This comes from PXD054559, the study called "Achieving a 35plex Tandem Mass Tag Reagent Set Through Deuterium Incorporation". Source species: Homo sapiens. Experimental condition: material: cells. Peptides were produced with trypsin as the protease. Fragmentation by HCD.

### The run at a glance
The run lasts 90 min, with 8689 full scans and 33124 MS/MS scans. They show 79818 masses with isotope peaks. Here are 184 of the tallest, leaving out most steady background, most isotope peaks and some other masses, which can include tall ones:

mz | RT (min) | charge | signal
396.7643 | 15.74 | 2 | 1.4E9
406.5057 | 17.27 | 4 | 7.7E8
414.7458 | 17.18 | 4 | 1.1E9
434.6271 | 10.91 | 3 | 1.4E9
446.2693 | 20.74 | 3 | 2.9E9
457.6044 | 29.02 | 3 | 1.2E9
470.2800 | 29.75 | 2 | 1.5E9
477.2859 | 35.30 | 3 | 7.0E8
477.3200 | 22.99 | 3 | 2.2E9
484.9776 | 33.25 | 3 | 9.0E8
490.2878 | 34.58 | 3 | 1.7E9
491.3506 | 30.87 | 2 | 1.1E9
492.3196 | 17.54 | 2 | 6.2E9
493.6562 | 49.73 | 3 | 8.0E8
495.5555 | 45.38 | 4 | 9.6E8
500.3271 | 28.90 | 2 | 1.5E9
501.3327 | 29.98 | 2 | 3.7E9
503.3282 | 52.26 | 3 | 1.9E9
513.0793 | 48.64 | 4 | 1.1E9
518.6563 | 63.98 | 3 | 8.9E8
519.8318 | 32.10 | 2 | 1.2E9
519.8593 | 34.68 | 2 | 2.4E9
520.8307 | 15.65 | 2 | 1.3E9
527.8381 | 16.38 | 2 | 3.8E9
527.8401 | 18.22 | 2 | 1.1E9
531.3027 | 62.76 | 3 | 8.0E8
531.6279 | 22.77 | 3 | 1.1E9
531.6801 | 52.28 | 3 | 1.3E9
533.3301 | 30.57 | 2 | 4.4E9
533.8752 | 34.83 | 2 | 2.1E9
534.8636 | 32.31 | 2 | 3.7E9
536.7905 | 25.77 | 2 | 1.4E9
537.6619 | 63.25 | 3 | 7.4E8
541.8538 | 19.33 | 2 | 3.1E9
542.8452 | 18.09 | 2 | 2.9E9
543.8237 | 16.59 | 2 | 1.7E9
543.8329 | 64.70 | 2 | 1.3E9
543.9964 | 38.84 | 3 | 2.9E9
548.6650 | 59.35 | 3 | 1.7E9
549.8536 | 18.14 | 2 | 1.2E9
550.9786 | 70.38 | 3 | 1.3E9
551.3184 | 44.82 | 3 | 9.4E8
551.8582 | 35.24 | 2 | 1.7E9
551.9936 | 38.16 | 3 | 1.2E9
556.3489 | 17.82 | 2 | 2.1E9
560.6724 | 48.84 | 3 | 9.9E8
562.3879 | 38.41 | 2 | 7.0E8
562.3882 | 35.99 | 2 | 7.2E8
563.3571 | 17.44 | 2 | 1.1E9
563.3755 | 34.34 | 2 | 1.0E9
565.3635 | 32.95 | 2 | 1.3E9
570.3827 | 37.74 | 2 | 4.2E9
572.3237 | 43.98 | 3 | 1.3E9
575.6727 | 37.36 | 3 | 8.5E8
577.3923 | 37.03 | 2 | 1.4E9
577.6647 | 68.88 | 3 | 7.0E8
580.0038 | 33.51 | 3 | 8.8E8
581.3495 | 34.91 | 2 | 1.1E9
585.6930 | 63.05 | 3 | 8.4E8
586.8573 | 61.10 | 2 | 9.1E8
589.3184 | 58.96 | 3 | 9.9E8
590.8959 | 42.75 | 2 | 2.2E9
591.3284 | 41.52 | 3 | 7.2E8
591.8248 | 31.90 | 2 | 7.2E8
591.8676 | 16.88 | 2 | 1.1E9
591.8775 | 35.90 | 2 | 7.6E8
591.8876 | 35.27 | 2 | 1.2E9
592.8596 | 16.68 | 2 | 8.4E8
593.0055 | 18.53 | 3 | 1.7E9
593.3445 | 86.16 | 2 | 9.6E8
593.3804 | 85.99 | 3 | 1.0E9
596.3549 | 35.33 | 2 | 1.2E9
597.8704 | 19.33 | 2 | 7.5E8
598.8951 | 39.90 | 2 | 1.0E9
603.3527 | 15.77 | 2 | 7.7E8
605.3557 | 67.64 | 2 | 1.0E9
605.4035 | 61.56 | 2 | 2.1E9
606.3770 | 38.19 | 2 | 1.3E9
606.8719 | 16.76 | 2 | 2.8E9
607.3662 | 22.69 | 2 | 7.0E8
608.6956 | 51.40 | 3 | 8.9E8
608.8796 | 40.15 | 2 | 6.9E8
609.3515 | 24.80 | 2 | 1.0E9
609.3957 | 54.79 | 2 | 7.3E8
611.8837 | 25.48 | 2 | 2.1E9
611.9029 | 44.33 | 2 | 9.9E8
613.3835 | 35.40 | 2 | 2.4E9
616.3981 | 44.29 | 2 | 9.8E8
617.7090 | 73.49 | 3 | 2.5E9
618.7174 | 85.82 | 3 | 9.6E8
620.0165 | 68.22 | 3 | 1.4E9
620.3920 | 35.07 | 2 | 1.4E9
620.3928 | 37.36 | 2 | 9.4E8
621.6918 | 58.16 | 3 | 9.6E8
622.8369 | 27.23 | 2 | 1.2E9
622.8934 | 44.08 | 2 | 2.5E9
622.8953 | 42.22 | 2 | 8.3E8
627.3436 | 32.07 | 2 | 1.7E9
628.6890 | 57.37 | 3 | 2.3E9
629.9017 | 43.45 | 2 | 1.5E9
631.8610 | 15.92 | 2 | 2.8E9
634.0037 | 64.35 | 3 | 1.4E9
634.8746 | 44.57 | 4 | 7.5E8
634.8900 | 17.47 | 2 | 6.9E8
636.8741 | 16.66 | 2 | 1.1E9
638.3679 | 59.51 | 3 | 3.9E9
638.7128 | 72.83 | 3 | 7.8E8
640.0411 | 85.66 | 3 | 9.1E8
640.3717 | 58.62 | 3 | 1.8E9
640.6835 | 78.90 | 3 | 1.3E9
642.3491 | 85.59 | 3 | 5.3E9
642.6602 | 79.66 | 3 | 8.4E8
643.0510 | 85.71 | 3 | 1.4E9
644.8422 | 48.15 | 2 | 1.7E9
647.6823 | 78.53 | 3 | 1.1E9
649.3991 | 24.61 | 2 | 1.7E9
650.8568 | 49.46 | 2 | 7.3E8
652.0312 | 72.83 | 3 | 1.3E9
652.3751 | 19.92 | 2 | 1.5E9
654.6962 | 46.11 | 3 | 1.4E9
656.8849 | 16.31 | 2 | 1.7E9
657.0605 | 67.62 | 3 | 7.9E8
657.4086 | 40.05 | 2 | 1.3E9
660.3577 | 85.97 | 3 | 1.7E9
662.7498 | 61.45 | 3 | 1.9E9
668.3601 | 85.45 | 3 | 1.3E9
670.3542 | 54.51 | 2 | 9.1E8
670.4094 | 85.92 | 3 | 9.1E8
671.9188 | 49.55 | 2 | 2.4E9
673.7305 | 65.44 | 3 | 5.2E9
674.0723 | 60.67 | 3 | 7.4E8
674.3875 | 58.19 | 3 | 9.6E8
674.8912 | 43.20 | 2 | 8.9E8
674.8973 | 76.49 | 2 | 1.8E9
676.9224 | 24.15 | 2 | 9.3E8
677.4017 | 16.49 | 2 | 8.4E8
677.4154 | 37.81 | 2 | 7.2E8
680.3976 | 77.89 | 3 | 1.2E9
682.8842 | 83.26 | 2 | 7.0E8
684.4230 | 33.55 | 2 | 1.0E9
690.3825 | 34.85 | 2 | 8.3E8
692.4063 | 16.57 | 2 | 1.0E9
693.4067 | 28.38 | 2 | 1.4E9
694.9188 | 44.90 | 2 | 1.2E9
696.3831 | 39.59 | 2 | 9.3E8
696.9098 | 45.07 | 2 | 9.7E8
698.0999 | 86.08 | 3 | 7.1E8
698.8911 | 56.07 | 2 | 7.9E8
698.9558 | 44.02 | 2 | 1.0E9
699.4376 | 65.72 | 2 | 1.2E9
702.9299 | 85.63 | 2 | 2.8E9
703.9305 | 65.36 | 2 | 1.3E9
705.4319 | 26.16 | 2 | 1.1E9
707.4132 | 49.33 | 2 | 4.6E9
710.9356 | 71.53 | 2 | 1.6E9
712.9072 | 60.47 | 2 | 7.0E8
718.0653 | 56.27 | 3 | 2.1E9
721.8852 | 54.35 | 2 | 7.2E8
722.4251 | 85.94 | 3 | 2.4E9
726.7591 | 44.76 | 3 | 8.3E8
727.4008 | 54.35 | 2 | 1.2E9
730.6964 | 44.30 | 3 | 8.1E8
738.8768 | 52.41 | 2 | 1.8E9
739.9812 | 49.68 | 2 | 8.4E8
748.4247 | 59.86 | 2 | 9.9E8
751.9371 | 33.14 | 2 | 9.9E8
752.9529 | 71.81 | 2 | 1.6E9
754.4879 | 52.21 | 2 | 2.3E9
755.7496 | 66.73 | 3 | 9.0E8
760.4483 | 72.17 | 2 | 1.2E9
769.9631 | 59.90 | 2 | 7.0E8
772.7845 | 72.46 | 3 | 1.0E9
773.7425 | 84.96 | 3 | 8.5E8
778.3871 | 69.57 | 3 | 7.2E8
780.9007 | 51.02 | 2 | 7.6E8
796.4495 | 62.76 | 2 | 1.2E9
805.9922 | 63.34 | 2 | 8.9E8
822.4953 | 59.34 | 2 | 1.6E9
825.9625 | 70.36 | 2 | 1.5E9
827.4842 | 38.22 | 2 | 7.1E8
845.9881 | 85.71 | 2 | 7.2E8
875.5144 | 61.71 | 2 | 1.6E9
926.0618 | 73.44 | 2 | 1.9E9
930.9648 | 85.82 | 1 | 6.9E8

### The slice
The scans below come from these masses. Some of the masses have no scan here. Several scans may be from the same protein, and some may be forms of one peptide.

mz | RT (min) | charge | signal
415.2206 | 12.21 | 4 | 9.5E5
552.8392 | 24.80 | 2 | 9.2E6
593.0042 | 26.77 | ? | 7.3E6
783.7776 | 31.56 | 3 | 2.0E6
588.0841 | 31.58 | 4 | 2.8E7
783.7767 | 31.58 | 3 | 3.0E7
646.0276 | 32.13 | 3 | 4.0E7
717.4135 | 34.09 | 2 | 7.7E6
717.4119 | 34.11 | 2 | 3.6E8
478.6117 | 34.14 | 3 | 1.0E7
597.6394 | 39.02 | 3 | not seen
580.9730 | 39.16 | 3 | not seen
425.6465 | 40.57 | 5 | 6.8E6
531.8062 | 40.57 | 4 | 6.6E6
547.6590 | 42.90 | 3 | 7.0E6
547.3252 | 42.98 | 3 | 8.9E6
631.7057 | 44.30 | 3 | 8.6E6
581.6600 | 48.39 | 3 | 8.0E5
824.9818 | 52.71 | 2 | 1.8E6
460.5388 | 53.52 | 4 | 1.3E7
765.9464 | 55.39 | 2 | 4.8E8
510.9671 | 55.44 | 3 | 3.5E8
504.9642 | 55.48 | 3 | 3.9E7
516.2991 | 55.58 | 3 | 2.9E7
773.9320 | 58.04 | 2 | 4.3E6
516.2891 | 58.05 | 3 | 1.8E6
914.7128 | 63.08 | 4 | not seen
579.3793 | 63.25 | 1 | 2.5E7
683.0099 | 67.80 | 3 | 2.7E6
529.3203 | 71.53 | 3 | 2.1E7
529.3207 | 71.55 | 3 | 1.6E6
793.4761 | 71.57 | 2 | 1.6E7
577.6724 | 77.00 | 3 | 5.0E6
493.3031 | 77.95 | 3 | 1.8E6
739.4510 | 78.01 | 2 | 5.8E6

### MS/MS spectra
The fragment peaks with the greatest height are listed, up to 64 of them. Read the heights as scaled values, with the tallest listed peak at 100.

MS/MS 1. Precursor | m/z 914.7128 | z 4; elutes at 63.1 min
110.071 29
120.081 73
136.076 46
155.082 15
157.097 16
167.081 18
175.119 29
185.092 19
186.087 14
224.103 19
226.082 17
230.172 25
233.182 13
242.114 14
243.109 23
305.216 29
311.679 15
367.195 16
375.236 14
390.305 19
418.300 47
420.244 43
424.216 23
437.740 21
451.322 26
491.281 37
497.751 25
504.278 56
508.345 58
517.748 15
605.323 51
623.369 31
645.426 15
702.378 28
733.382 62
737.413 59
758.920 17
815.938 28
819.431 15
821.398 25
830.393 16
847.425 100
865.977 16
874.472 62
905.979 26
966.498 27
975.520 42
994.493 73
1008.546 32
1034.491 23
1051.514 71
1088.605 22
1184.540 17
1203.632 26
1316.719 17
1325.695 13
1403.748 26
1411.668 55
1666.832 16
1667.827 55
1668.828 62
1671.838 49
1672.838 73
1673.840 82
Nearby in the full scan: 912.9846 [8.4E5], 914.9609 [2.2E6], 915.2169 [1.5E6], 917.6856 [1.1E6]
Proposed sequence: [TMTpro]-DANQNFGPSYNQGQTVNLSLDLTHNN[Deamidated]GK[TMTpro] (almost certain, 99%)
From: Rho GTPase-activating protein 12 (ARHGAP12, Q8IWW6)
Fragment annotation:
110.071: Imm-H
120.081: Imm-F
136.076: Imm-Y
155.082: internal GP
157.097: internal PS-CO
167.081: internal PS-H2O
185.092: internal PS
186.087: internal AN
224.103: internal GPS-H2O
242.114: internal GPS
243.109: internal NQ
305.216: whole tag
420.244: b1
437.740: y5^2+
451.322: y1
491.281: b2
508.345: y2
605.323: b3
623.369: y3
702.378: y10^2+
733.382: b4
737.413: y4
758.920: y11^2+
815.938: y12^2+
819.431: a5
830.393: b5-NH3
847.425: b5
874.472: y5
966.498: a6
975.520: y6
994.493: b6
1008.546: y16^2+
1034.491: b7-NH3
1051.514: b7
1088.605: y7
1203.632: y8
1316.719: y9
1403.748: y10

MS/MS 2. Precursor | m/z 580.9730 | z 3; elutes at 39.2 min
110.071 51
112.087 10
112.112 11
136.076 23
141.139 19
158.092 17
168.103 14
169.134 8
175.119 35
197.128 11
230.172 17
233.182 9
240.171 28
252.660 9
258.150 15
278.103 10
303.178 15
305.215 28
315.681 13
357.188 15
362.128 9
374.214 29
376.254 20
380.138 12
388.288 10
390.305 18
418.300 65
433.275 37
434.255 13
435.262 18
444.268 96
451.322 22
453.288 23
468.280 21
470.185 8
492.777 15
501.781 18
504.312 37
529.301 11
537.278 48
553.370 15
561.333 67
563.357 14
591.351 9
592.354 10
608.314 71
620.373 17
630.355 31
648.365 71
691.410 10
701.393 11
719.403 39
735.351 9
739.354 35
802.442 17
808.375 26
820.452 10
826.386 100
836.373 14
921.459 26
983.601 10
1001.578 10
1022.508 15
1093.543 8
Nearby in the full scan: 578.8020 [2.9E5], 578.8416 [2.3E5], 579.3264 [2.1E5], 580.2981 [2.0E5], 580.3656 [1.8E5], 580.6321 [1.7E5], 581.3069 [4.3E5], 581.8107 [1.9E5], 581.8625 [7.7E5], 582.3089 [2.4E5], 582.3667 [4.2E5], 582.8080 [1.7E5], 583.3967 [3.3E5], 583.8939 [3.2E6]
Proposed sequence: [TMTpro]-AGAGSATLS[Dehydrated]MAYAGAR (about even, 55%); else [TMTpro]-AGAGSAT[Dehydrated]LSMAYAGAR (less likely, 15%); else anything else (less likely, 30%)
From: Malate dehydrogenase, mitochondrial (MDH2, P40926), if the peptide is right
Fragment annotation for the leading candidate:
112.087: Imm-R-NH3
136.076: Imm-Y
158.092: y1-NH3
175.119: y1
303.178: y3
305.215: whole tag
357.188: y4-NH3
374.214: y4
376.254: b1
433.275: b2
504.312: b3
537.278: y5
561.333: b4
608.314: y6
620.373: a5
630.355: b5-H2O
648.365: b5
691.410: a6
701.393: b6-H2O
719.403: b6
739.354: y7
802.442: b7-H2O
808.375: y8
820.452: b7
921.459: y9
1022.508: y10
1093.543: y11

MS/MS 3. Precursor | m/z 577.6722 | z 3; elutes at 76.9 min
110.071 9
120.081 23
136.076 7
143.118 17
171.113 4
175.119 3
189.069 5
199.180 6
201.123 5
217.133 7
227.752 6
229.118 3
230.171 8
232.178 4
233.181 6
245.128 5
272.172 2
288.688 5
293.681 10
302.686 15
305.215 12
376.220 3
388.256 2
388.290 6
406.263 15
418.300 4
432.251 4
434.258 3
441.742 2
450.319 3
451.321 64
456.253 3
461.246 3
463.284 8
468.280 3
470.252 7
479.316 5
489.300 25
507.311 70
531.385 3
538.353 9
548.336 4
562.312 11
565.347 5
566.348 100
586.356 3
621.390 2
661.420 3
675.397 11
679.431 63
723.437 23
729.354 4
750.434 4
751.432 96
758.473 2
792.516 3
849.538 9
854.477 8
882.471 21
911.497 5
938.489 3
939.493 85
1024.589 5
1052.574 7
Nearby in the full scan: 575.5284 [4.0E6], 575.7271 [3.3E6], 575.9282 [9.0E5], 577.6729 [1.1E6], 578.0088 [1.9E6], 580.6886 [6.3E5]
Proposed sequence: [TMTpro]-TTPFMGIIDK[TMTpro] (almost certain, 99%)
From: Protein TANC2 (TANC2, Q9HCD6)
Fragment annotation:
120.081: Imm-F
143.118: internal GI-CO
171.113: internal GI
189.069: internal MG
201.123: internal ID-CO
217.133: internal PF-CO
229.118: internal ID
245.128: internal PF
305.215: whole tag
406.263: b1
451.321: y1
479.316: a2
489.300: b2-H2O
507.311: b2
548.336: y2-H2O
566.348: y2
586.356: b3-H2O
661.420: y3-H2O
679.431: y3
723.437: a4
751.432: b4
792.516: y4
849.538: y5
854.477: a5
882.471: b5
911.497: a6
939.493: b6
1024.589: a7
1052.574: b7

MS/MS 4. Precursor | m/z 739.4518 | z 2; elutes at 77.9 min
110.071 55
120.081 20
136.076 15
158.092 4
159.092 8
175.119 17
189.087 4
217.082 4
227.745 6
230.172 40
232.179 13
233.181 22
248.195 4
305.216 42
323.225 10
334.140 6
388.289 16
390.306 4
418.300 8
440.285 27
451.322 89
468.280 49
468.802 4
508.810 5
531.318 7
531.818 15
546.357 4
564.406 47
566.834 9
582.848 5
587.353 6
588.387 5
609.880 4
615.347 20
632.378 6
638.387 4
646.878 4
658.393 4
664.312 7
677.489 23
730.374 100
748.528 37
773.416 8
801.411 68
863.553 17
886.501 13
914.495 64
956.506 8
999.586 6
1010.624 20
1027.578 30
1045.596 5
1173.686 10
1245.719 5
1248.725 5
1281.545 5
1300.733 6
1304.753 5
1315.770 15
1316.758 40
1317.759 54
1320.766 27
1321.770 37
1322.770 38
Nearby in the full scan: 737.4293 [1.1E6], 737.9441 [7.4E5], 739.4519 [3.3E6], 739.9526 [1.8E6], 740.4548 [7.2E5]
Proposed sequence: [TMTpro]-YFDALLK[TMTpro] (almost certain, 99%)
From: Ras GTPase-activating-like protein IQGAP3 (IQGAP3, Q86VI3)
Fragment annotation:
120.081: Imm-F
136.076: Imm-Y
305.216: whole tag
334.140: internal FDA
440.285: a1
451.322: y1
468.280: b1
564.406: y2
587.353: a2
615.347: b2
677.489: y3
730.374: b3
748.528: y4
773.416: a4
801.411: b4
863.553: y5
886.501: a5
914.495: b5
999.586: a6
1010.624: y6
1027.578: b6

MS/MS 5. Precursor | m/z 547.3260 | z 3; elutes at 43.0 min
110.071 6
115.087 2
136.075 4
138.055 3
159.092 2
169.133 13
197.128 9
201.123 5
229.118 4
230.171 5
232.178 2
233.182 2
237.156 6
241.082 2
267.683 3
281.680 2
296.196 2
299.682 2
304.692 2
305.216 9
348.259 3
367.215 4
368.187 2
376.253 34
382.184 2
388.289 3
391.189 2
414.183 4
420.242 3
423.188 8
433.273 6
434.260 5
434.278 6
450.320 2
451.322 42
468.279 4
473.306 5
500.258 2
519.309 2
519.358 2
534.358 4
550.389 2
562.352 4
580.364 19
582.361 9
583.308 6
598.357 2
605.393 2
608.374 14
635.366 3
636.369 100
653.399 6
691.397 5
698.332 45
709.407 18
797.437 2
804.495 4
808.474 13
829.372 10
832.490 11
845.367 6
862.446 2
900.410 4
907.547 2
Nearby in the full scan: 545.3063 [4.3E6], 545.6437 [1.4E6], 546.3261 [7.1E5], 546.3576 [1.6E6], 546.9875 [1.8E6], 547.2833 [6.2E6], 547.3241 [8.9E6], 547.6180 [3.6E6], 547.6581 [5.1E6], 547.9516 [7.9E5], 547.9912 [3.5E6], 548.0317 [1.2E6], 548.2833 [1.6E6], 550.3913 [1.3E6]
Proposed sequence: [TMTpro]-APYPVVEEK[TMTpro] (almost certain, 99%)
From: F-box/WD repeat-containing protein 9 (FBXW9, Q5XUX1)
Fragment annotation:
136.075: Imm-Y
169.133: internal PV-CO
197.128: internal PV
201.123: internal VE-CO
229.118: internal VE
281.680: y2-H2O^2+
296.196: internal PVV
305.216: whole tag
348.259: a1
376.253: b1
451.322: y1
473.306: b2
562.352: y2-H2O
580.364: y2
608.374: a3
636.369: b3
691.397: y3-H2O
709.407: y3
804.495: a5
808.474: y4
832.490: b5
907.547: y5

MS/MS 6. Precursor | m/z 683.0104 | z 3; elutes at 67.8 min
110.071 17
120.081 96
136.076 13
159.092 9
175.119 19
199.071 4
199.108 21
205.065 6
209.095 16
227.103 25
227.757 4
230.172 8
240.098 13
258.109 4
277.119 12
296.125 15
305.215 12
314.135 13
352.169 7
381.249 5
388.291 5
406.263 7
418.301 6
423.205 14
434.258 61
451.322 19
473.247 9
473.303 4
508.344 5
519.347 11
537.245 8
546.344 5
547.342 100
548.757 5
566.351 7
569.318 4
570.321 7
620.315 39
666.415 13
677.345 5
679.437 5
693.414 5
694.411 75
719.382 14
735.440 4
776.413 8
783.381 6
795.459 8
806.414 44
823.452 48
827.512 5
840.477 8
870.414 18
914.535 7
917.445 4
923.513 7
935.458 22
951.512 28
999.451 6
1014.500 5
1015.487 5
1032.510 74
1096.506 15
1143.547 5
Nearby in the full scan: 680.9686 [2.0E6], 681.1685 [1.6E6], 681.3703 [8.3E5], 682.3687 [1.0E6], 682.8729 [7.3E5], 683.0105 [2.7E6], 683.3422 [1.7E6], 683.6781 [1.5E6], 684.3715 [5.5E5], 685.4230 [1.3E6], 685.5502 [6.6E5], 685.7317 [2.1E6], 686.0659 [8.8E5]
Proposed sequence: [TMTpro]-EIFEQPESVFNTM[Oxidation]R (almost certain, 99%)
From: Glutamine--fructose-6-phosphate aminotransferase [isomerizing] 2 (GFPT2, O94808)
Fragment annotation:
120.081: Imm-F
175.119: y1
199.108: internal PE-CO
227.103: internal PE
240.098: internal EQ-H2O
258.109: internal EQ
277.119: internal FE
296.125: internal PES-H2O
305.215: whole tag
314.135: internal PES
406.263: a1
423.205: y3
434.258: b1
473.247: y4-CH4SO
519.347: a2
537.245: y4
547.342: b2
548.757: y9^2+
620.315: y5-CH4SO
666.415: a3
694.411: b3
719.382: y6-CH4SO
783.381: y6
795.459: a4
806.414: y7-CH4SO
823.452: b4
870.414: y7
923.513: a5
935.458: y8-CH4SO
951.512: b5
999.451: y8
1032.510: y9-CH4SO
1096.506: y9

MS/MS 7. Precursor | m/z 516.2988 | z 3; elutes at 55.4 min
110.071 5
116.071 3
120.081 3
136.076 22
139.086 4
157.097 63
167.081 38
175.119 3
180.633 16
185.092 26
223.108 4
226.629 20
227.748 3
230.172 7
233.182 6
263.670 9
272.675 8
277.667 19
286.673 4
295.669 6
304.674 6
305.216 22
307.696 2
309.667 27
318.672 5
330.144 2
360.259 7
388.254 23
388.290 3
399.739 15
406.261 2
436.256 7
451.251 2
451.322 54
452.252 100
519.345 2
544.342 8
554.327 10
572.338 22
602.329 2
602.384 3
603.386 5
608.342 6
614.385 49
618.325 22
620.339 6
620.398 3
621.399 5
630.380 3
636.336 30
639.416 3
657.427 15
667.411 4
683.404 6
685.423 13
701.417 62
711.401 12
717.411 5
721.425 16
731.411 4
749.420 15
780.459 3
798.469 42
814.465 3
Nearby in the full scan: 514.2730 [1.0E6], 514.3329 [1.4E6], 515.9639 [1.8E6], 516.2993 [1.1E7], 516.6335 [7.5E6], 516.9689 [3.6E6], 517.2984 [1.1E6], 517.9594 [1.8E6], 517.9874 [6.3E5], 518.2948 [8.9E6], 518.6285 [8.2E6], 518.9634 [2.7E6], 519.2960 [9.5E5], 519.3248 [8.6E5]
Proposed sequence: [TMTpro]-M[Oxidation]PSLPSYK[TMTpro] (almost certain, 99%)
From: Transketolase (TKT, P29401)
Fragment annotation:
136.076: Imm-Y
157.097: internal PS-CO
167.081: internal PS-H2O
185.092: internal PS
305.216: whole tag
307.696: y2^2+
399.739: y4^2+
451.322: y1
452.252: b1
572.338: b3-CH4SO
608.342: a3
614.385: y2
618.325: b3-H2O
636.336: b3
683.404: y3-H2O
685.423: b4-CH4SO
701.417: y3
721.425: a4
731.411: b4-H2O
749.420: b4
780.459: y4-H2O
798.469: y4

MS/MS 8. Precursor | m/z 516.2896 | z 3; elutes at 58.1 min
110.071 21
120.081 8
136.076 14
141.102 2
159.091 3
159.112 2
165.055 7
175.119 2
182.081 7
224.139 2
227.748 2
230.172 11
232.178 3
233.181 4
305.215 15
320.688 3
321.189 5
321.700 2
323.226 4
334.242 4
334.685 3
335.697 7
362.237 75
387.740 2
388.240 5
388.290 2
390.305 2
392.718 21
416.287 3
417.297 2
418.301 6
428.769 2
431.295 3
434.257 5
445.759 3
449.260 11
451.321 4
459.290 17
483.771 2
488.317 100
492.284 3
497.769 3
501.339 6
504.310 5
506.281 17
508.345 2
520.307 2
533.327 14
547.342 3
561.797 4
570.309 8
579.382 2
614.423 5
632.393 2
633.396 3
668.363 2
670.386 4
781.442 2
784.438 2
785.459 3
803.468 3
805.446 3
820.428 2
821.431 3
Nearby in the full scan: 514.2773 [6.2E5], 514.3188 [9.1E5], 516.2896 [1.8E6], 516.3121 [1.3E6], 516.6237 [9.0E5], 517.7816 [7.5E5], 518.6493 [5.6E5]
Proposed sequence: [TMTpro]-EVHNLNQLLY (almost certain, 99%)
From: Centrosomal protein of 55 kDa (CEP55, Q53EZ4)
Fragment annotation:
110.071: Imm-H
136.076: Imm-Y
182.081: y1
305.215: whole tag
335.697: b3^2+
392.718: b4^2+
434.257: b1
449.260: b5^2+
497.769: b6-NH3^2+
506.281: b6^2+
533.327: b2
561.797: b7-NH3^2+
570.309: b7^2+
670.386: b3

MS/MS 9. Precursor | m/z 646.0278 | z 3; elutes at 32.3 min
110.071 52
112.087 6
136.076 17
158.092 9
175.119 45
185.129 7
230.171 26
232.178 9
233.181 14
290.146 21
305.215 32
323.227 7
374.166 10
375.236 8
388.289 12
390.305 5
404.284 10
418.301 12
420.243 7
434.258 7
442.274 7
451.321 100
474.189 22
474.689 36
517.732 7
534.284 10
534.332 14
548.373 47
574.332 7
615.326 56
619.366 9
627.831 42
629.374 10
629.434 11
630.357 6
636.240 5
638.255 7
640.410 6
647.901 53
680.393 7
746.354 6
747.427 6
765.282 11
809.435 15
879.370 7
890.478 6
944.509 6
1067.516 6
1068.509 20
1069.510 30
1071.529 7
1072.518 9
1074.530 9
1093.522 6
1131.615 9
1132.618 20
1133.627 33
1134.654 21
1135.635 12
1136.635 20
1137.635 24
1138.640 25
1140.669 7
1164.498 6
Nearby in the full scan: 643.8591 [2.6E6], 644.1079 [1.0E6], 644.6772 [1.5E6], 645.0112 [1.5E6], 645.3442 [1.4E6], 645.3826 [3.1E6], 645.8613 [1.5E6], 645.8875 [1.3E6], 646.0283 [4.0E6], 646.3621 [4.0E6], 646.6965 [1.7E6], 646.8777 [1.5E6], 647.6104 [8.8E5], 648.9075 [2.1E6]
Proposed sequence: no reliable match

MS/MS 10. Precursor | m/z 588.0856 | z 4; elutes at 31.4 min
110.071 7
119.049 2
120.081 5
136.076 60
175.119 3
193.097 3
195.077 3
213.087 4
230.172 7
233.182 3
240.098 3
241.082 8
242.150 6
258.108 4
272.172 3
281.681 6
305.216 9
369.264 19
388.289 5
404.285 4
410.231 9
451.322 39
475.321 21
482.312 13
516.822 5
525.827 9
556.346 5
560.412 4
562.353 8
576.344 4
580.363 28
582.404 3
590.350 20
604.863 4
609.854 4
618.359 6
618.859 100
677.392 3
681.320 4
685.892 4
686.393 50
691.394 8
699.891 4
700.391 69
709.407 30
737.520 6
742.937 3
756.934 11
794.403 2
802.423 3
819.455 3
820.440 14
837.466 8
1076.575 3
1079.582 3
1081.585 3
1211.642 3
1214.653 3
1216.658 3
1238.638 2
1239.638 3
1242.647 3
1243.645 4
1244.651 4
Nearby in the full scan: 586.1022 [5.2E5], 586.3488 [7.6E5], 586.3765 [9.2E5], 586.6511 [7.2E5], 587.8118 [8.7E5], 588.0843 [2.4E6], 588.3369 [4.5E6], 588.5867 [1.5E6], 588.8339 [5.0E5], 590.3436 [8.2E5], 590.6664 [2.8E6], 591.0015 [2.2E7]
Proposed sequence: [TMTpro]-K[TMTpro]PESEGYLQEEK[TMTpro] (almost certain, 99%)
From: Centrosomal protein of 55 kDa (CEP55, Q53EZ4)
Fragment annotation:
136.076: Imm-Y
240.098: internal QE-H2O
242.150: internal LQ
258.108: internal QE
281.681: y2-H2O^2+
305.216: whole tag
369.264: b1^2+
410.231: y4-H2O^2+
451.322: y1
482.312: b3^2+
516.822: b4-H2O^2+
525.827: b4^2+
562.353: y2-H2O
580.363: y2
590.350: b5^2+
609.854: b6-H2O^2+
618.859: b6^2+
691.394: y3-H2O
700.391: b7^2+
709.407: y3
737.520: b1
756.934: b8^2+
819.455: y4-H2O
820.440: y4-NH3
837.466: y4

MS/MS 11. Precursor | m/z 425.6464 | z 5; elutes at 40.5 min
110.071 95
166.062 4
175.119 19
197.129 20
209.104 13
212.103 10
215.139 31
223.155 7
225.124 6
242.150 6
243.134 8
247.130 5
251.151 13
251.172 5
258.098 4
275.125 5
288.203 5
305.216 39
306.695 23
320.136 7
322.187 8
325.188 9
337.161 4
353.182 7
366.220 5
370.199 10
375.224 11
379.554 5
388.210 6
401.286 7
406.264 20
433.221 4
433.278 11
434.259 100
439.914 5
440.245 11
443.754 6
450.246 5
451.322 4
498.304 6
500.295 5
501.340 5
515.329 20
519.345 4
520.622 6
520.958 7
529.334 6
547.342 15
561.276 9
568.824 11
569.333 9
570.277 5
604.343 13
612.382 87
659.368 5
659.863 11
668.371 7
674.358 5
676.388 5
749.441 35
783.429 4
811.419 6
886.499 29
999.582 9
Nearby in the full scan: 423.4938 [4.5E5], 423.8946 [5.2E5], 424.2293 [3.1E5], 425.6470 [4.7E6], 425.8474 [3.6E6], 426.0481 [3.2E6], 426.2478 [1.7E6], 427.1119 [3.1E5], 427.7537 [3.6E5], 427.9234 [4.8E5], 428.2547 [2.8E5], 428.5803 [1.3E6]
Proposed sequence: [TMTpro]-EIEIQAHLHHPNILR (almost certain, 99%)
From: Aurora kinase B (AURKB, Q96GD4)
Fragment annotation:
110.071: Imm-H
175.119: y1
209.104: internal AH
212.103: internal PN
215.139: internal IE-CO
223.155: internal HL-CO
225.124: internal IE-H2O
242.150: internal IQ
243.134: internal IE
247.130: internal HH-CO
251.151: internal HL
275.125: internal HH
288.203: y2
305.216: whole tag
306.695: y5^2+
322.187: internal AHL
325.188: internal PNI
337.161: internal QAH
375.224: y6^2+
379.554: y9^3+
388.210: internal HLH
401.286: y3
406.264: a1
434.259: b1
443.754: y7^2+
450.246: internal IQAH
498.304: y4-NH3
500.295: y8^2+
515.329: y4
519.345: a2
529.334: b2-H2O
547.342: b2
568.824: y9^2+
604.343: y10^2+
612.382: y5
659.863: y11-NH3^2+
668.371: y11^2+
676.388: b3
749.441: y6
886.499: y7
999.582: y8

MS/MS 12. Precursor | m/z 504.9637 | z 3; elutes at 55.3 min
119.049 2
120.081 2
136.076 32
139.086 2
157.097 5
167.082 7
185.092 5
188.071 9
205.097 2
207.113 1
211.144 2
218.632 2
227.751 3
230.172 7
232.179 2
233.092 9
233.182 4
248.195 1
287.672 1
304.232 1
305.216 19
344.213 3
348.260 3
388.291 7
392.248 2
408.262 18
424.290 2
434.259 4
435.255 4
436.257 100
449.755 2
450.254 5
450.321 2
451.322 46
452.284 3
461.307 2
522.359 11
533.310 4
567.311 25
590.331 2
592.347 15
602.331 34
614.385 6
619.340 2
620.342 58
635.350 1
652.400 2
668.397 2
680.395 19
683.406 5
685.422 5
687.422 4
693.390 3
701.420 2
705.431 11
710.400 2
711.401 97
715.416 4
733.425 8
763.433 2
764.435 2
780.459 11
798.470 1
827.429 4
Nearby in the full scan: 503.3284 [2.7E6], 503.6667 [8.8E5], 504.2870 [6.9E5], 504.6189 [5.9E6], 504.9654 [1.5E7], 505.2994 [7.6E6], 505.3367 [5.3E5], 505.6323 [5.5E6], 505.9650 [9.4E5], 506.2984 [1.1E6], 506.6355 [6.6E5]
Proposed sequence: [TMTpro]-MPSLPS[Dehydrated]YK[TMTpro] (highly likely, 85%); else anything else (less likely, 15%)
From: Transketolase (TKT, P29401)
Fragment annotation:
136.076: Imm-Y
139.086: internal PS[Dehydrated]-CO
157.097: internal PS-CO
167.082: internal PS[Dehydrated]
185.092: internal PS
205.097: internal S[Dehydrated]Y-CO
211.144: internal LP
233.092: internal S[Dehydrated]Y
305.216: whole tag
408.262: a1
436.257: b1
451.322: y1
533.310: b2
592.347: a3
602.331: b3-H2O
614.385: y2
620.342: b3
683.406: y3
705.431: a4
715.416: b4-H2O
733.425: b4
763.433: y4-NH3
780.459: y4

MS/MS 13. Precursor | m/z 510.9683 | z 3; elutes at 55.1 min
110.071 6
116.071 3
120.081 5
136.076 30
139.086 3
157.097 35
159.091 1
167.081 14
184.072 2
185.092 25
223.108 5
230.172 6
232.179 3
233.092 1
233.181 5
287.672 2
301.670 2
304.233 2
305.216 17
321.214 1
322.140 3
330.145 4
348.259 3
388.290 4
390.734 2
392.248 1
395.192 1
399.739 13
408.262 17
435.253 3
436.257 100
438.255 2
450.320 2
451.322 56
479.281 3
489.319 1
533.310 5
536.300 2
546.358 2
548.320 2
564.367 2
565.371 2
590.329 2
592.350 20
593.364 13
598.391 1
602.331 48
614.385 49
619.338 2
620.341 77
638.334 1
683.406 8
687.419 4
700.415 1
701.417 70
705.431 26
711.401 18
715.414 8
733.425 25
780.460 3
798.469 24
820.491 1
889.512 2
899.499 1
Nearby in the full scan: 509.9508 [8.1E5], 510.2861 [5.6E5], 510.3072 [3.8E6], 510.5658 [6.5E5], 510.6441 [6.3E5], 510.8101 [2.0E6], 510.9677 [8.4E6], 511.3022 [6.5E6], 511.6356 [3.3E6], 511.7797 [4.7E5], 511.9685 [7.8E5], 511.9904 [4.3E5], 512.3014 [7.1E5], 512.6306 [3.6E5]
Compared with scan 7, this peptide measures about 15.99 Da lighter. The peaks in common include scan 7's y1, y2, y3, y4 and y4^2+. Moved by the same mass: scan 7's b1 to 436.257, b3 to 620.341, b4 to 733.425.
Proposed sequence: [TMTpro]-MPSLPSYK[TMTpro] (almost certain, 99%)
From: Transketolase (TKT, P29401)
Fragment annotation:
136.076: Imm-Y
157.097: internal PS-CO
167.081: internal PS-H2O
185.092: internal PS
305.216: whole tag
390.734: y4-H2O^2+
399.739: y4^2+
408.262: a1
436.257: b1
451.322: y1
533.310: b2
548.320: y7^2+
592.350: a3
602.331: b3-H2O
614.385: y2
620.341: b3
683.406: y3-H2O
701.417: y3
705.431: a4
715.414: b4-H2O
733.425: b4
780.460: y4-H2O
798.469: y4
899.499: b6-H2O

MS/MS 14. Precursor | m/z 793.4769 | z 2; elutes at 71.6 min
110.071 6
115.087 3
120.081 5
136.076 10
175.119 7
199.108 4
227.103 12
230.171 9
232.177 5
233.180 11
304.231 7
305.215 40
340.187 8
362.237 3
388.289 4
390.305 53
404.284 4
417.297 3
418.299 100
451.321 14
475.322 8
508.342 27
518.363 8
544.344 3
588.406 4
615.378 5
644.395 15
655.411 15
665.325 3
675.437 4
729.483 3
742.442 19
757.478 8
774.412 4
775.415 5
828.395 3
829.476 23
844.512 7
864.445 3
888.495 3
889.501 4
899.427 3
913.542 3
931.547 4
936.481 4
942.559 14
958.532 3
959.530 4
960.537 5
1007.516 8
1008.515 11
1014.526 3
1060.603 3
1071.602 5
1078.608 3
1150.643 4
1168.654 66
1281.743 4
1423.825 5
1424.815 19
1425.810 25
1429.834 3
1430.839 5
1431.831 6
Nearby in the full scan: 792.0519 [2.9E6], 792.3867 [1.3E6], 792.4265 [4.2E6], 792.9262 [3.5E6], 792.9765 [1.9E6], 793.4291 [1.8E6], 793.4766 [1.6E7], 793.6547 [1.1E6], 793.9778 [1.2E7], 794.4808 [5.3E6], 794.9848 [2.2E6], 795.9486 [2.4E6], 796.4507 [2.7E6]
Proposed sequence: [TMTpro]-LPELSSFGK[TMTpro] (almost certain, 99%)
From: Rho GTPase-activating protein 12 (ARHGAP12, Q8IWW6)
Fragment annotation:
120.081: Imm-F
199.108: internal PE-CO
227.103: internal PE
305.215: whole tag
340.187: internal PEL
390.305: a1
418.299: b1
451.321: y1
508.342: y2
644.395: b3
655.411: y3
729.483: a4
742.442: y4
757.478: b4
829.476: y5
844.512: b5
913.542: b6-H2O
931.547: b6
942.559: y6
1060.603: b7-H2O
1071.602: y7
1078.608: b7
1150.643: y8-H2O
1168.654: y8

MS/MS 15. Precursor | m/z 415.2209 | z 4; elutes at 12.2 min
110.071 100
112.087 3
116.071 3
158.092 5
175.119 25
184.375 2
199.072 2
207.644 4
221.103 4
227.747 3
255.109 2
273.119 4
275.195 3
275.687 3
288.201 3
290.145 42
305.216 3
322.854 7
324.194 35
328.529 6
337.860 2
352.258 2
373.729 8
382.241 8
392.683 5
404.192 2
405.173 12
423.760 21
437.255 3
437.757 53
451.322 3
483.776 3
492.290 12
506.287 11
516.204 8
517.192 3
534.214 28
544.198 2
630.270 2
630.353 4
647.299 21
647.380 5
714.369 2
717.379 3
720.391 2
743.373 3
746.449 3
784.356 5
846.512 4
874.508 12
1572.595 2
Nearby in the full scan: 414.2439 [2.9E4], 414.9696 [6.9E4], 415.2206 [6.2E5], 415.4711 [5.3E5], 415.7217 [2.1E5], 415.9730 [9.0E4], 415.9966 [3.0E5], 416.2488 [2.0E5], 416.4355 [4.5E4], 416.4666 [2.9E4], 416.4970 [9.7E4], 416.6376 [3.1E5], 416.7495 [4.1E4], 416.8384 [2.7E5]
Proposed sequence: [TMTpro]-RADVQHLEDDR (almost certain, 99%)
From: Centrosomal protein of 55 kDa (CEP55, Q53EZ4)
Fragment annotation:
110.071: Imm-H
112.087: Imm-R-NH3
158.092: y1-NH3
175.119: y1
273.119: y2-NH3
290.145: y2
305.216: whole tag
324.194: b3^2+
337.860: b6^3+
373.729: b4^2+
392.683: y6^2+
405.173: y3
437.757: b5^2+
506.287: b6^2+
516.204: y4-H2O
517.192: y4-NH3
534.214: y4
630.270: y5-NH3
630.353: b3-NH3
647.299: y5
647.380: b3
746.449: b4
784.356: y6
846.512: a5
874.508: b5

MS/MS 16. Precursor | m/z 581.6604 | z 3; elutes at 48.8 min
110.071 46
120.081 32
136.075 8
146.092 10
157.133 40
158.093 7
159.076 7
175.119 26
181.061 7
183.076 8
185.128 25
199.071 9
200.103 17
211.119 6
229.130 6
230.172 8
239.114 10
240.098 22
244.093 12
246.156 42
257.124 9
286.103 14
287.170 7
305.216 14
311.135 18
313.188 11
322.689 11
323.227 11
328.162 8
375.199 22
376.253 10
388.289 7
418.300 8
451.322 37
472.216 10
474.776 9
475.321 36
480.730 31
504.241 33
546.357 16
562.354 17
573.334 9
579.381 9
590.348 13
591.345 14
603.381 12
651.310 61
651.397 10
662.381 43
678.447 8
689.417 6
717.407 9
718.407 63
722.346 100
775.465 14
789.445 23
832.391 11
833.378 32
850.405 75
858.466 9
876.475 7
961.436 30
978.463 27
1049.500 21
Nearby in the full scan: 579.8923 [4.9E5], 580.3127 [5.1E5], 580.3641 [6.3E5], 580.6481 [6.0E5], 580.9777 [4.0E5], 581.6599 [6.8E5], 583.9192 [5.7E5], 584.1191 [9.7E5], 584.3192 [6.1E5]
Proposed sequence: [TMTpro]-GGATALMDAAEK[TMTpro] (highly likely, 90%)
From: 2-5A-dependent ribonuclease (RNASEL, Q05823)
Fragment annotation:
305.216: whole tag
451.322: y1
562.354: y2-H2O
573.334: b4-H2O
591.345: b4
651.397: y3
662.381: b5
775.465: b6

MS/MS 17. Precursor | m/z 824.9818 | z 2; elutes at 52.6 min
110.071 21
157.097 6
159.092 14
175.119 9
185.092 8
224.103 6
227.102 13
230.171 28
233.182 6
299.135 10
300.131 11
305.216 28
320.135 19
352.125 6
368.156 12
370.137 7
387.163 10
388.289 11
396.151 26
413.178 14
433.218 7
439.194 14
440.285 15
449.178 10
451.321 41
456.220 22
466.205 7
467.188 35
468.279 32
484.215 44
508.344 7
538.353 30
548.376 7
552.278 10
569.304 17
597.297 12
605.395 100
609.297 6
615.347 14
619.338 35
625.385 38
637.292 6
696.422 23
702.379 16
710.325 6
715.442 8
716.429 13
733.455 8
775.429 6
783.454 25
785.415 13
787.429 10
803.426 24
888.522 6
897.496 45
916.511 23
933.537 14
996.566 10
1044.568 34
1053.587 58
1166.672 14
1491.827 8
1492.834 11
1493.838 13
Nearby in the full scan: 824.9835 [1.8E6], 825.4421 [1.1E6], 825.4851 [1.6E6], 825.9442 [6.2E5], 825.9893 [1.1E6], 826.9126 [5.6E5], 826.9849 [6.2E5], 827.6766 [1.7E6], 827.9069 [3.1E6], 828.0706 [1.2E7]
Proposed sequence: [TMTpro]-YFSTLQPGK[TMTpro] (almost certain, 99%)
From: Thioredoxin domain-containing protein 16 (TXNDC16, Q9P2K2)
Fragment annotation:
305.216: whole tag
440.285: a1
451.321: y1
468.279: b1
508.344: y2
605.395: y3
615.347: b2
702.379: b3
715.442: y4-H2O
716.429: y4-NH3
733.455: y4
775.429: a4
785.415: b4-H2O
803.426: b4
888.522: a5
916.511: b5
1044.568: b6

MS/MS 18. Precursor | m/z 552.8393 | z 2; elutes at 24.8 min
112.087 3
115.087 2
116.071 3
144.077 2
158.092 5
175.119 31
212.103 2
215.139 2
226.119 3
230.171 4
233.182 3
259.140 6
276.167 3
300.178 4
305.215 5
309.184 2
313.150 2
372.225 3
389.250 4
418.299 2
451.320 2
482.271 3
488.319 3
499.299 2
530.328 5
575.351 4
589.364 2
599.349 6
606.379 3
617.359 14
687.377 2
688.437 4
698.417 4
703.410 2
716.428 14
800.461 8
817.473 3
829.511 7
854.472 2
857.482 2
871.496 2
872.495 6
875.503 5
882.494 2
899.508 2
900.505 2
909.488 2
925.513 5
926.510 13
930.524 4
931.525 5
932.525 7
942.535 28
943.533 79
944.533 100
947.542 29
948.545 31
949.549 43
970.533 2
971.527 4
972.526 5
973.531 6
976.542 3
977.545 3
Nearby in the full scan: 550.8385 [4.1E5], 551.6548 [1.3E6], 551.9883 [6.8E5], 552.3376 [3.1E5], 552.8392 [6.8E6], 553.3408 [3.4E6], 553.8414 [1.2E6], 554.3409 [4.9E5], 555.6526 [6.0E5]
Proposed sequence: [TMTpro]-PQSVLTR (highly likely, 90%)
Fragment annotation:
112.087: Imm-R-NH3
158.092: y1-NH3
175.119: y1
259.140: y2-NH3
276.167: y2
305.215: whole tag
372.225: y3-NH3
389.250: y3
488.319: y4
530.328: b2
575.351: y5
589.364: a3
599.349: b3-H2O
617.359: b3
688.437: a4
698.417: b4-H2O
703.410: y6
716.428: b4
829.511: b5

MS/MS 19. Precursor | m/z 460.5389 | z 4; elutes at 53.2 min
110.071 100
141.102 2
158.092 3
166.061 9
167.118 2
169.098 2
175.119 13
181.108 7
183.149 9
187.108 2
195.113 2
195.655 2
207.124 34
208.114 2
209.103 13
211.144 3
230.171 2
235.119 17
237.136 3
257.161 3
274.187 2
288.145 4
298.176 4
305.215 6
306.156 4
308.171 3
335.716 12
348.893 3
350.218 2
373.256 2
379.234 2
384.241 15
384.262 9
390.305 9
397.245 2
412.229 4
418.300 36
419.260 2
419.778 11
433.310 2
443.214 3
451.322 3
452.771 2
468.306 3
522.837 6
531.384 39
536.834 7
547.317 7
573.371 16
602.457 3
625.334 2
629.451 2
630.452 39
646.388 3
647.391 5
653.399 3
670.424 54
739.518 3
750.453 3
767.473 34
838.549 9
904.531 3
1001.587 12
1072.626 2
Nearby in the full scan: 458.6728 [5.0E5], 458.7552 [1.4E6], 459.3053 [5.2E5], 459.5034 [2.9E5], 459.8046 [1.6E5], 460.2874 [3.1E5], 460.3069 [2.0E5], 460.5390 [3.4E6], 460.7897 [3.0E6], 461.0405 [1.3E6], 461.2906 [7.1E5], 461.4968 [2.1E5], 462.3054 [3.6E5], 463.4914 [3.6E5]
Proposed sequence: [TMTpro]-ILVHAPHPPLSVVR (almost certain, 99%)
From: Ras GTPase-activating-like protein IQGAP3 (IQGAP3, Q86VI3)
Fragment annotation:
110.071: Imm-H
141.102: internal AP-CO
158.092: y1-NH3
167.118: internal PP-CO
169.098: internal AP
175.119: y1
181.108: internal HA-CO
183.149: internal PL-CO
187.108: internal SV
195.113: internal PP
207.124: internal PH-CO
209.103: internal HA
211.144: internal PL
235.119: internal PH
237.136: internal VH
257.161: y2-NH3
274.187: y2
298.176: internal PLS
305.215: whole tag
306.156: internal HAP
308.171: internal VHA
335.716: y6^2+
350.218: internal LVH
373.256: y3
384.241: y7^2+
384.262: b4^2+
390.305: a1
397.245: internal PLSV
418.300: b1
419.778: b5^2+
443.214: internal HAPH
452.771: y8^2+
468.306: b6^2+
531.384: b2
536.834: b7^2+
573.371: y5
602.457: a3
630.452: b3
653.399: y6-NH3
670.424: y6
750.453: y7-NH3
767.473: y7
838.549: b5
904.531: y8
1001.587: y9
1072.626: y10

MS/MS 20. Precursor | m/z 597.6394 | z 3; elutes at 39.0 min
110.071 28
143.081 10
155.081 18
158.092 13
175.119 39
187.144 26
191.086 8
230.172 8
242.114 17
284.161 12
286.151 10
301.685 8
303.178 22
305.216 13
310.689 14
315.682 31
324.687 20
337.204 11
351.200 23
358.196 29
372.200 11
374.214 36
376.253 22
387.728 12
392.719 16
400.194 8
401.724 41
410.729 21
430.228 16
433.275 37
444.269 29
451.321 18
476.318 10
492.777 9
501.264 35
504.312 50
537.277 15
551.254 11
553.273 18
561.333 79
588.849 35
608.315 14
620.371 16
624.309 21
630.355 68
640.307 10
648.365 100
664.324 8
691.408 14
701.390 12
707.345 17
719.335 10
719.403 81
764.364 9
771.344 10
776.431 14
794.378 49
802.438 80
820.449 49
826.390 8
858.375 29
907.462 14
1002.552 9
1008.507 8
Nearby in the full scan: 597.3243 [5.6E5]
Proposed sequence: [TMTpro]-AGAGSATLSM[Dioxidation]AYAGAR (highly likely, 90%)
From: Malate dehydrogenase, mitochondrial (MDH2, P40926)
Fragment annotation:
158.092: y1-NH3
175.119: y1
286.151: y3-NH3
303.178: y3
305.216: whole tag
374.214: y4
376.253: b1
433.275: b2
476.318: a3
504.312: b3
537.277: y5
561.333: b4
608.315: y6
620.371: a5
630.355: b5-H2O
648.365: b5
691.408: a6
701.390: b6-H2O
719.403: b6
771.344: y7
802.438: b7-H2O
820.449: b7
858.375: y8
1002.552: b9-H2O

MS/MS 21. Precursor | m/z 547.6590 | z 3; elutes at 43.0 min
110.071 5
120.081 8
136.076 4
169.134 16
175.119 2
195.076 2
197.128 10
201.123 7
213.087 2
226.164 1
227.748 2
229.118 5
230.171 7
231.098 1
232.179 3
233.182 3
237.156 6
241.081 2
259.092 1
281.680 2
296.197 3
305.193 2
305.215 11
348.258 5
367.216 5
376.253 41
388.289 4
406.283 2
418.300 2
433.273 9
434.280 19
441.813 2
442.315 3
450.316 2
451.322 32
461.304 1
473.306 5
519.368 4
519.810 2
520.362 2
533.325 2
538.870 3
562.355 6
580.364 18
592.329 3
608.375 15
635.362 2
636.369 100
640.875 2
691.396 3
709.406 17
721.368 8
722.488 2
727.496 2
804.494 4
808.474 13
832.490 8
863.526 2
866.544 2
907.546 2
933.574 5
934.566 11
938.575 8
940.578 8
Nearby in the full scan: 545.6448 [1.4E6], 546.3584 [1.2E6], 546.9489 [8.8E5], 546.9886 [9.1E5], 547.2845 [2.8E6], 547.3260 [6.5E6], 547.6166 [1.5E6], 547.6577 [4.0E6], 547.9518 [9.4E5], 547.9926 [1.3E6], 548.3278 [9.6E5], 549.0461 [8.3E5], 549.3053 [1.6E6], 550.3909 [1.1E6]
Proposed sequence: [TMTpro]-APYPVVEEK[TMTpro] with an M+1 precursor (almost certain, 99%)
From: F-box/WD repeat-containing protein 9 (FBXW9, Q5XUX1)
Fragment annotation:
136.076: Imm-Y
169.134: internal PV-CO
197.128: internal PV
201.123: internal VE-CO
226.164: y1^2+
229.118: internal VE
231.098: internal EE-CO
241.081: internal EE-H2O
259.092: internal EE
281.680: y2-H2O^2+
296.197: internal PVV
305.215: whole tag
348.258: a1
376.253: b1
451.322: y1
473.306: b2
562.355: y2-H2O
580.364: y2
608.375: a3
636.369: b3
691.396: y3-H2O
709.406: y3
804.494: a5
808.474: y4
832.490: b5
907.546: y5

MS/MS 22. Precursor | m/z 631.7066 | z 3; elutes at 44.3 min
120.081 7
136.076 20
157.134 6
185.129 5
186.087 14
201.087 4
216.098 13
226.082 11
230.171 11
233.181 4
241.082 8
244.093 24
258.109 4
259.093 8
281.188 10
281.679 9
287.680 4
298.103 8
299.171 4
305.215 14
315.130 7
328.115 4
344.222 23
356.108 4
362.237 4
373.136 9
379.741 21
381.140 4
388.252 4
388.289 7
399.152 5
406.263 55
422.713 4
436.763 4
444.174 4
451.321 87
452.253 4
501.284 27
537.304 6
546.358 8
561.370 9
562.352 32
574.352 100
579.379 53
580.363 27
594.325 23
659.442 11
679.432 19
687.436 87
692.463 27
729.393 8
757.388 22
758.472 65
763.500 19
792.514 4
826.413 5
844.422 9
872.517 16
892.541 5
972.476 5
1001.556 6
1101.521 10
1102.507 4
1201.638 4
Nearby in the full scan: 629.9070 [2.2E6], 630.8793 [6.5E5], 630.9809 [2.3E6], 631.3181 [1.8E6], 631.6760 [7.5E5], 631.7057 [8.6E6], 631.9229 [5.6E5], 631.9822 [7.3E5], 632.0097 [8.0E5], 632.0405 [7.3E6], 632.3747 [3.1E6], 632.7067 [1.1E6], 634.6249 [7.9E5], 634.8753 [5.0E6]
Proposed sequence: [TMTpro]-TPALANEEALQK[TMTpro] (almost certain, 99%)
From: Mitochondrial fission regulator 1 (MTFR1, Q15390)
Fragment annotation:
157.134: internal AL-CO
185.129: internal AL
186.087: internal AN
201.087: internal EA
216.098: internal NE-CO
226.082: internal NE-H2O
241.082: internal EE-H2O
244.093: internal NE
259.093: internal EE
281.679: y2-NH3^2+
299.171: internal LAN
305.215: whole tag
315.130: internal ANE
373.136: internal NEE
406.263: b1
444.174: internal ANEE
451.321: y1
546.358: a3
561.370: y2-H2O
562.352: y2-NH3
574.352: b3
579.379: y2
659.442: a4
687.436: b4
692.463: y3
758.472: b5
763.500: y4
872.517: b6
892.541: y5
1001.556: b7
1201.638: b9

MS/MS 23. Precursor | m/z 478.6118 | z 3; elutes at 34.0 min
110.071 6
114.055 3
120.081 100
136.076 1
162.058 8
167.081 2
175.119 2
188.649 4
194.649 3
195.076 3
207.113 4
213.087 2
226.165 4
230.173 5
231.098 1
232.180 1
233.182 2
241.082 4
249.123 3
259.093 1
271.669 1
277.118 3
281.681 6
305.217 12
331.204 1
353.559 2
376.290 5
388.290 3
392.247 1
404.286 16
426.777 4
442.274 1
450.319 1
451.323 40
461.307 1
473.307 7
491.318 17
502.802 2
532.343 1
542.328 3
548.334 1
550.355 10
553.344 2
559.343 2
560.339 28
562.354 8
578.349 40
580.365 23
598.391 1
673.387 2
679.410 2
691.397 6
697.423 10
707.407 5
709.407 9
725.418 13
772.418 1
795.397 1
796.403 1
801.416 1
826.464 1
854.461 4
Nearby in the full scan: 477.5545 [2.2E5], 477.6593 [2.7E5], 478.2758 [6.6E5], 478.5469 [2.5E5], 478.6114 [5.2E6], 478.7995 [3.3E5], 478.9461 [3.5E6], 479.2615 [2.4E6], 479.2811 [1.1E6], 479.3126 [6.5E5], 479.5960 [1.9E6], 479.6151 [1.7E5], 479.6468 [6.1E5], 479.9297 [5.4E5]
Proposed sequence: [TMTpro]-VSSFEEK[TMTpro] (almost certain, 98%)
From: Malate dehydrogenase, mitochondrial (MDH2, P40926)
Fragment annotation:
120.081: Imm-F
226.165: y1^2+
231.098: internal EE-CO
241.082: internal EE-H2O
249.123: internal FE-CO
259.093: internal EE
277.118: internal FE
281.681: y2-H2O^2+
305.217: whole tag
376.290: a1
404.286: b1
451.323: y1
473.307: b2-H2O
491.318: b2
550.355: a3
560.339: b3-H2O
562.354: y2-H2O
578.349: b3
580.365: y2
691.397: y3-H2O
697.423: a4
707.407: b4-H2O
709.407: y3
725.418: b4
826.464: a5
854.461: b5

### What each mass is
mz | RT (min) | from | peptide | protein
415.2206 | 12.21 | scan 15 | [TMTpro]-RADVQHLEDDR | CEP55
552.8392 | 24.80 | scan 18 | [TMTpro]-PQSVLTR | -
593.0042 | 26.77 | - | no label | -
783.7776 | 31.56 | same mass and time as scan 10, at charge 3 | [TMTpro]-K[TMTpro]PESEGYLQEEK[TMTpro] | CEP55
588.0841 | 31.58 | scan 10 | [TMTpro]-K[TMTpro]PESEGYLQEEK[TMTpro] | CEP55
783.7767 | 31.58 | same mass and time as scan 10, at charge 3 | [TMTpro]-K[TMTpro]PESEGYLQEEK[TMTpro] | CEP55
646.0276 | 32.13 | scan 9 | no label | -
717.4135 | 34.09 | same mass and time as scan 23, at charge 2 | [TMTpro]-VSSFEEK[TMTpro] | MDH2
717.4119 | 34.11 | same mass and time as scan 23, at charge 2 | [TMTpro]-VSSFEEK[TMTpro] | MDH2
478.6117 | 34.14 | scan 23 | [TMTpro]-VSSFEEK[TMTpro] | MDH2
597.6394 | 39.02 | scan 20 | [TMTpro]-AGAGSATLSM[Dioxidation]AYAGAR | MDH2
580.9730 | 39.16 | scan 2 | [TMTpro]-AGAGSATLS[Dehydrated]MAYAGAR (uncertain) | MDH2, if the peptide is right
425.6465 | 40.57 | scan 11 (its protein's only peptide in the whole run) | [TMTpro]-EIEIQAHLHHPNILR | AURKB (rests on one peptide)
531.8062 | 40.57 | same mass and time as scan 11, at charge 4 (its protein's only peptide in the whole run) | [TMTpro]-EIEIQAHLHHPNILR | AURKB (rests on one peptide)
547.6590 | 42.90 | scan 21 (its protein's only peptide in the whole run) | [TMTpro]-APYPVVEEK[TMTpro] with an M+1 precursor | FBXW9 (rests on one peptide)
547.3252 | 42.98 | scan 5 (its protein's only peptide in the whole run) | [TMTpro]-APYPVVEEK[TMTpro] | FBXW9 (rests on one peptide)
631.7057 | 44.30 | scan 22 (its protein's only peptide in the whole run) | [TMTpro]-TPALANEEALQK[TMTpro] | MTFR1 (rests on one peptide)
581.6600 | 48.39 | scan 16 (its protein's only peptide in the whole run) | [TMTpro]-GGATALMDAAEK[TMTpro] | RNASEL (rests on one peptide)
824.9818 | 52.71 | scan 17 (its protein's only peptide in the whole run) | [TMTpro]-YFSTLQPGK[TMTpro] | TXNDC16 (rests on one peptide)
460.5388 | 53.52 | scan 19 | [TMTpro]-ILVHAPHPPLSVVR | IQGAP3
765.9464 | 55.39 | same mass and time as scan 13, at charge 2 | [TMTpro]-MPSLPSYK[TMTpro] | TKT
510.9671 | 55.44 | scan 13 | [TMTpro]-MPSLPSYK[TMTpro] | TKT
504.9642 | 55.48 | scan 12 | [TMTpro]-MPSLPS[Dehydrated]YK[TMTpro] | TKT
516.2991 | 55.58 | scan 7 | [TMTpro]-M[Oxidation]PSLPSYK[TMTpro] | TKT
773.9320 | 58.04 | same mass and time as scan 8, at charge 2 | [TMTpro]-EVHNLNQLLY | CEP55
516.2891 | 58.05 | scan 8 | [TMTpro]-EVHNLNQLLY | CEP55
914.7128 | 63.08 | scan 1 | [TMTpro]-DANQNFGPSYNQGQTVNLSLDLTHNN[Deamidated]GK[TMTpro] | ARHGAP12
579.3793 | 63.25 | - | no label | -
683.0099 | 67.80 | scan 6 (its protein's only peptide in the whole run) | [TMTpro]-EIFEQPESVFNTM[Oxidation]R | GFPT2 (rests on one peptide)
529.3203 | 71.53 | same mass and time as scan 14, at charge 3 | [TMTpro]-LPELSSFGK[TMTpro] | ARHGAP12
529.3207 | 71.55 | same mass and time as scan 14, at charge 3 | [TMTpro]-LPELSSFGK[TMTpro] | ARHGAP12
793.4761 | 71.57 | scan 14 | [TMTpro]-LPELSSFGK[TMTpro] | ARHGAP12
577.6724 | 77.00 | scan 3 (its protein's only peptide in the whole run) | [TMTpro]-TTPFMGIIDK[TMTpro] | TANC2 (rests on one peptide)
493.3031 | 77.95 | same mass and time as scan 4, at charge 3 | [TMTpro]-YFDALLK[TMTpro] | IQGAP3
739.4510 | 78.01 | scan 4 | [TMTpro]-YFDALLK[TMTpro] | IQGAP3

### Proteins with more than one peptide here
- Scans 1 and 14: 2 peptides of Rho GTPase-activating protein 12 (ARHGAP12, Q8IWW6). These scans cover residues 110-118 and 131-158 of its 846 residues.
- Scans 4 and 19: 2 peptides of Ras GTPase-activating-like protein IQGAP3 (IQGAP3, Q86VI3). These scans cover residues 484-490 and 842-855 of its 1631 residues.
- Scans 8, 10 and 15: 3 peptides of Centrosomal protein of 55 kDa (CEP55, Q53EZ4). These scans cover residues 222-233, 275-284 and 288-298 of its 464 residues.
- Scans 20 and 23: 2 peptides of Malate dehydrogenase, mitochondrial (MDH2, P40926). These scans cover residues 242-257 and 308-314 of its 338 residues. Scan 2 may belong here too.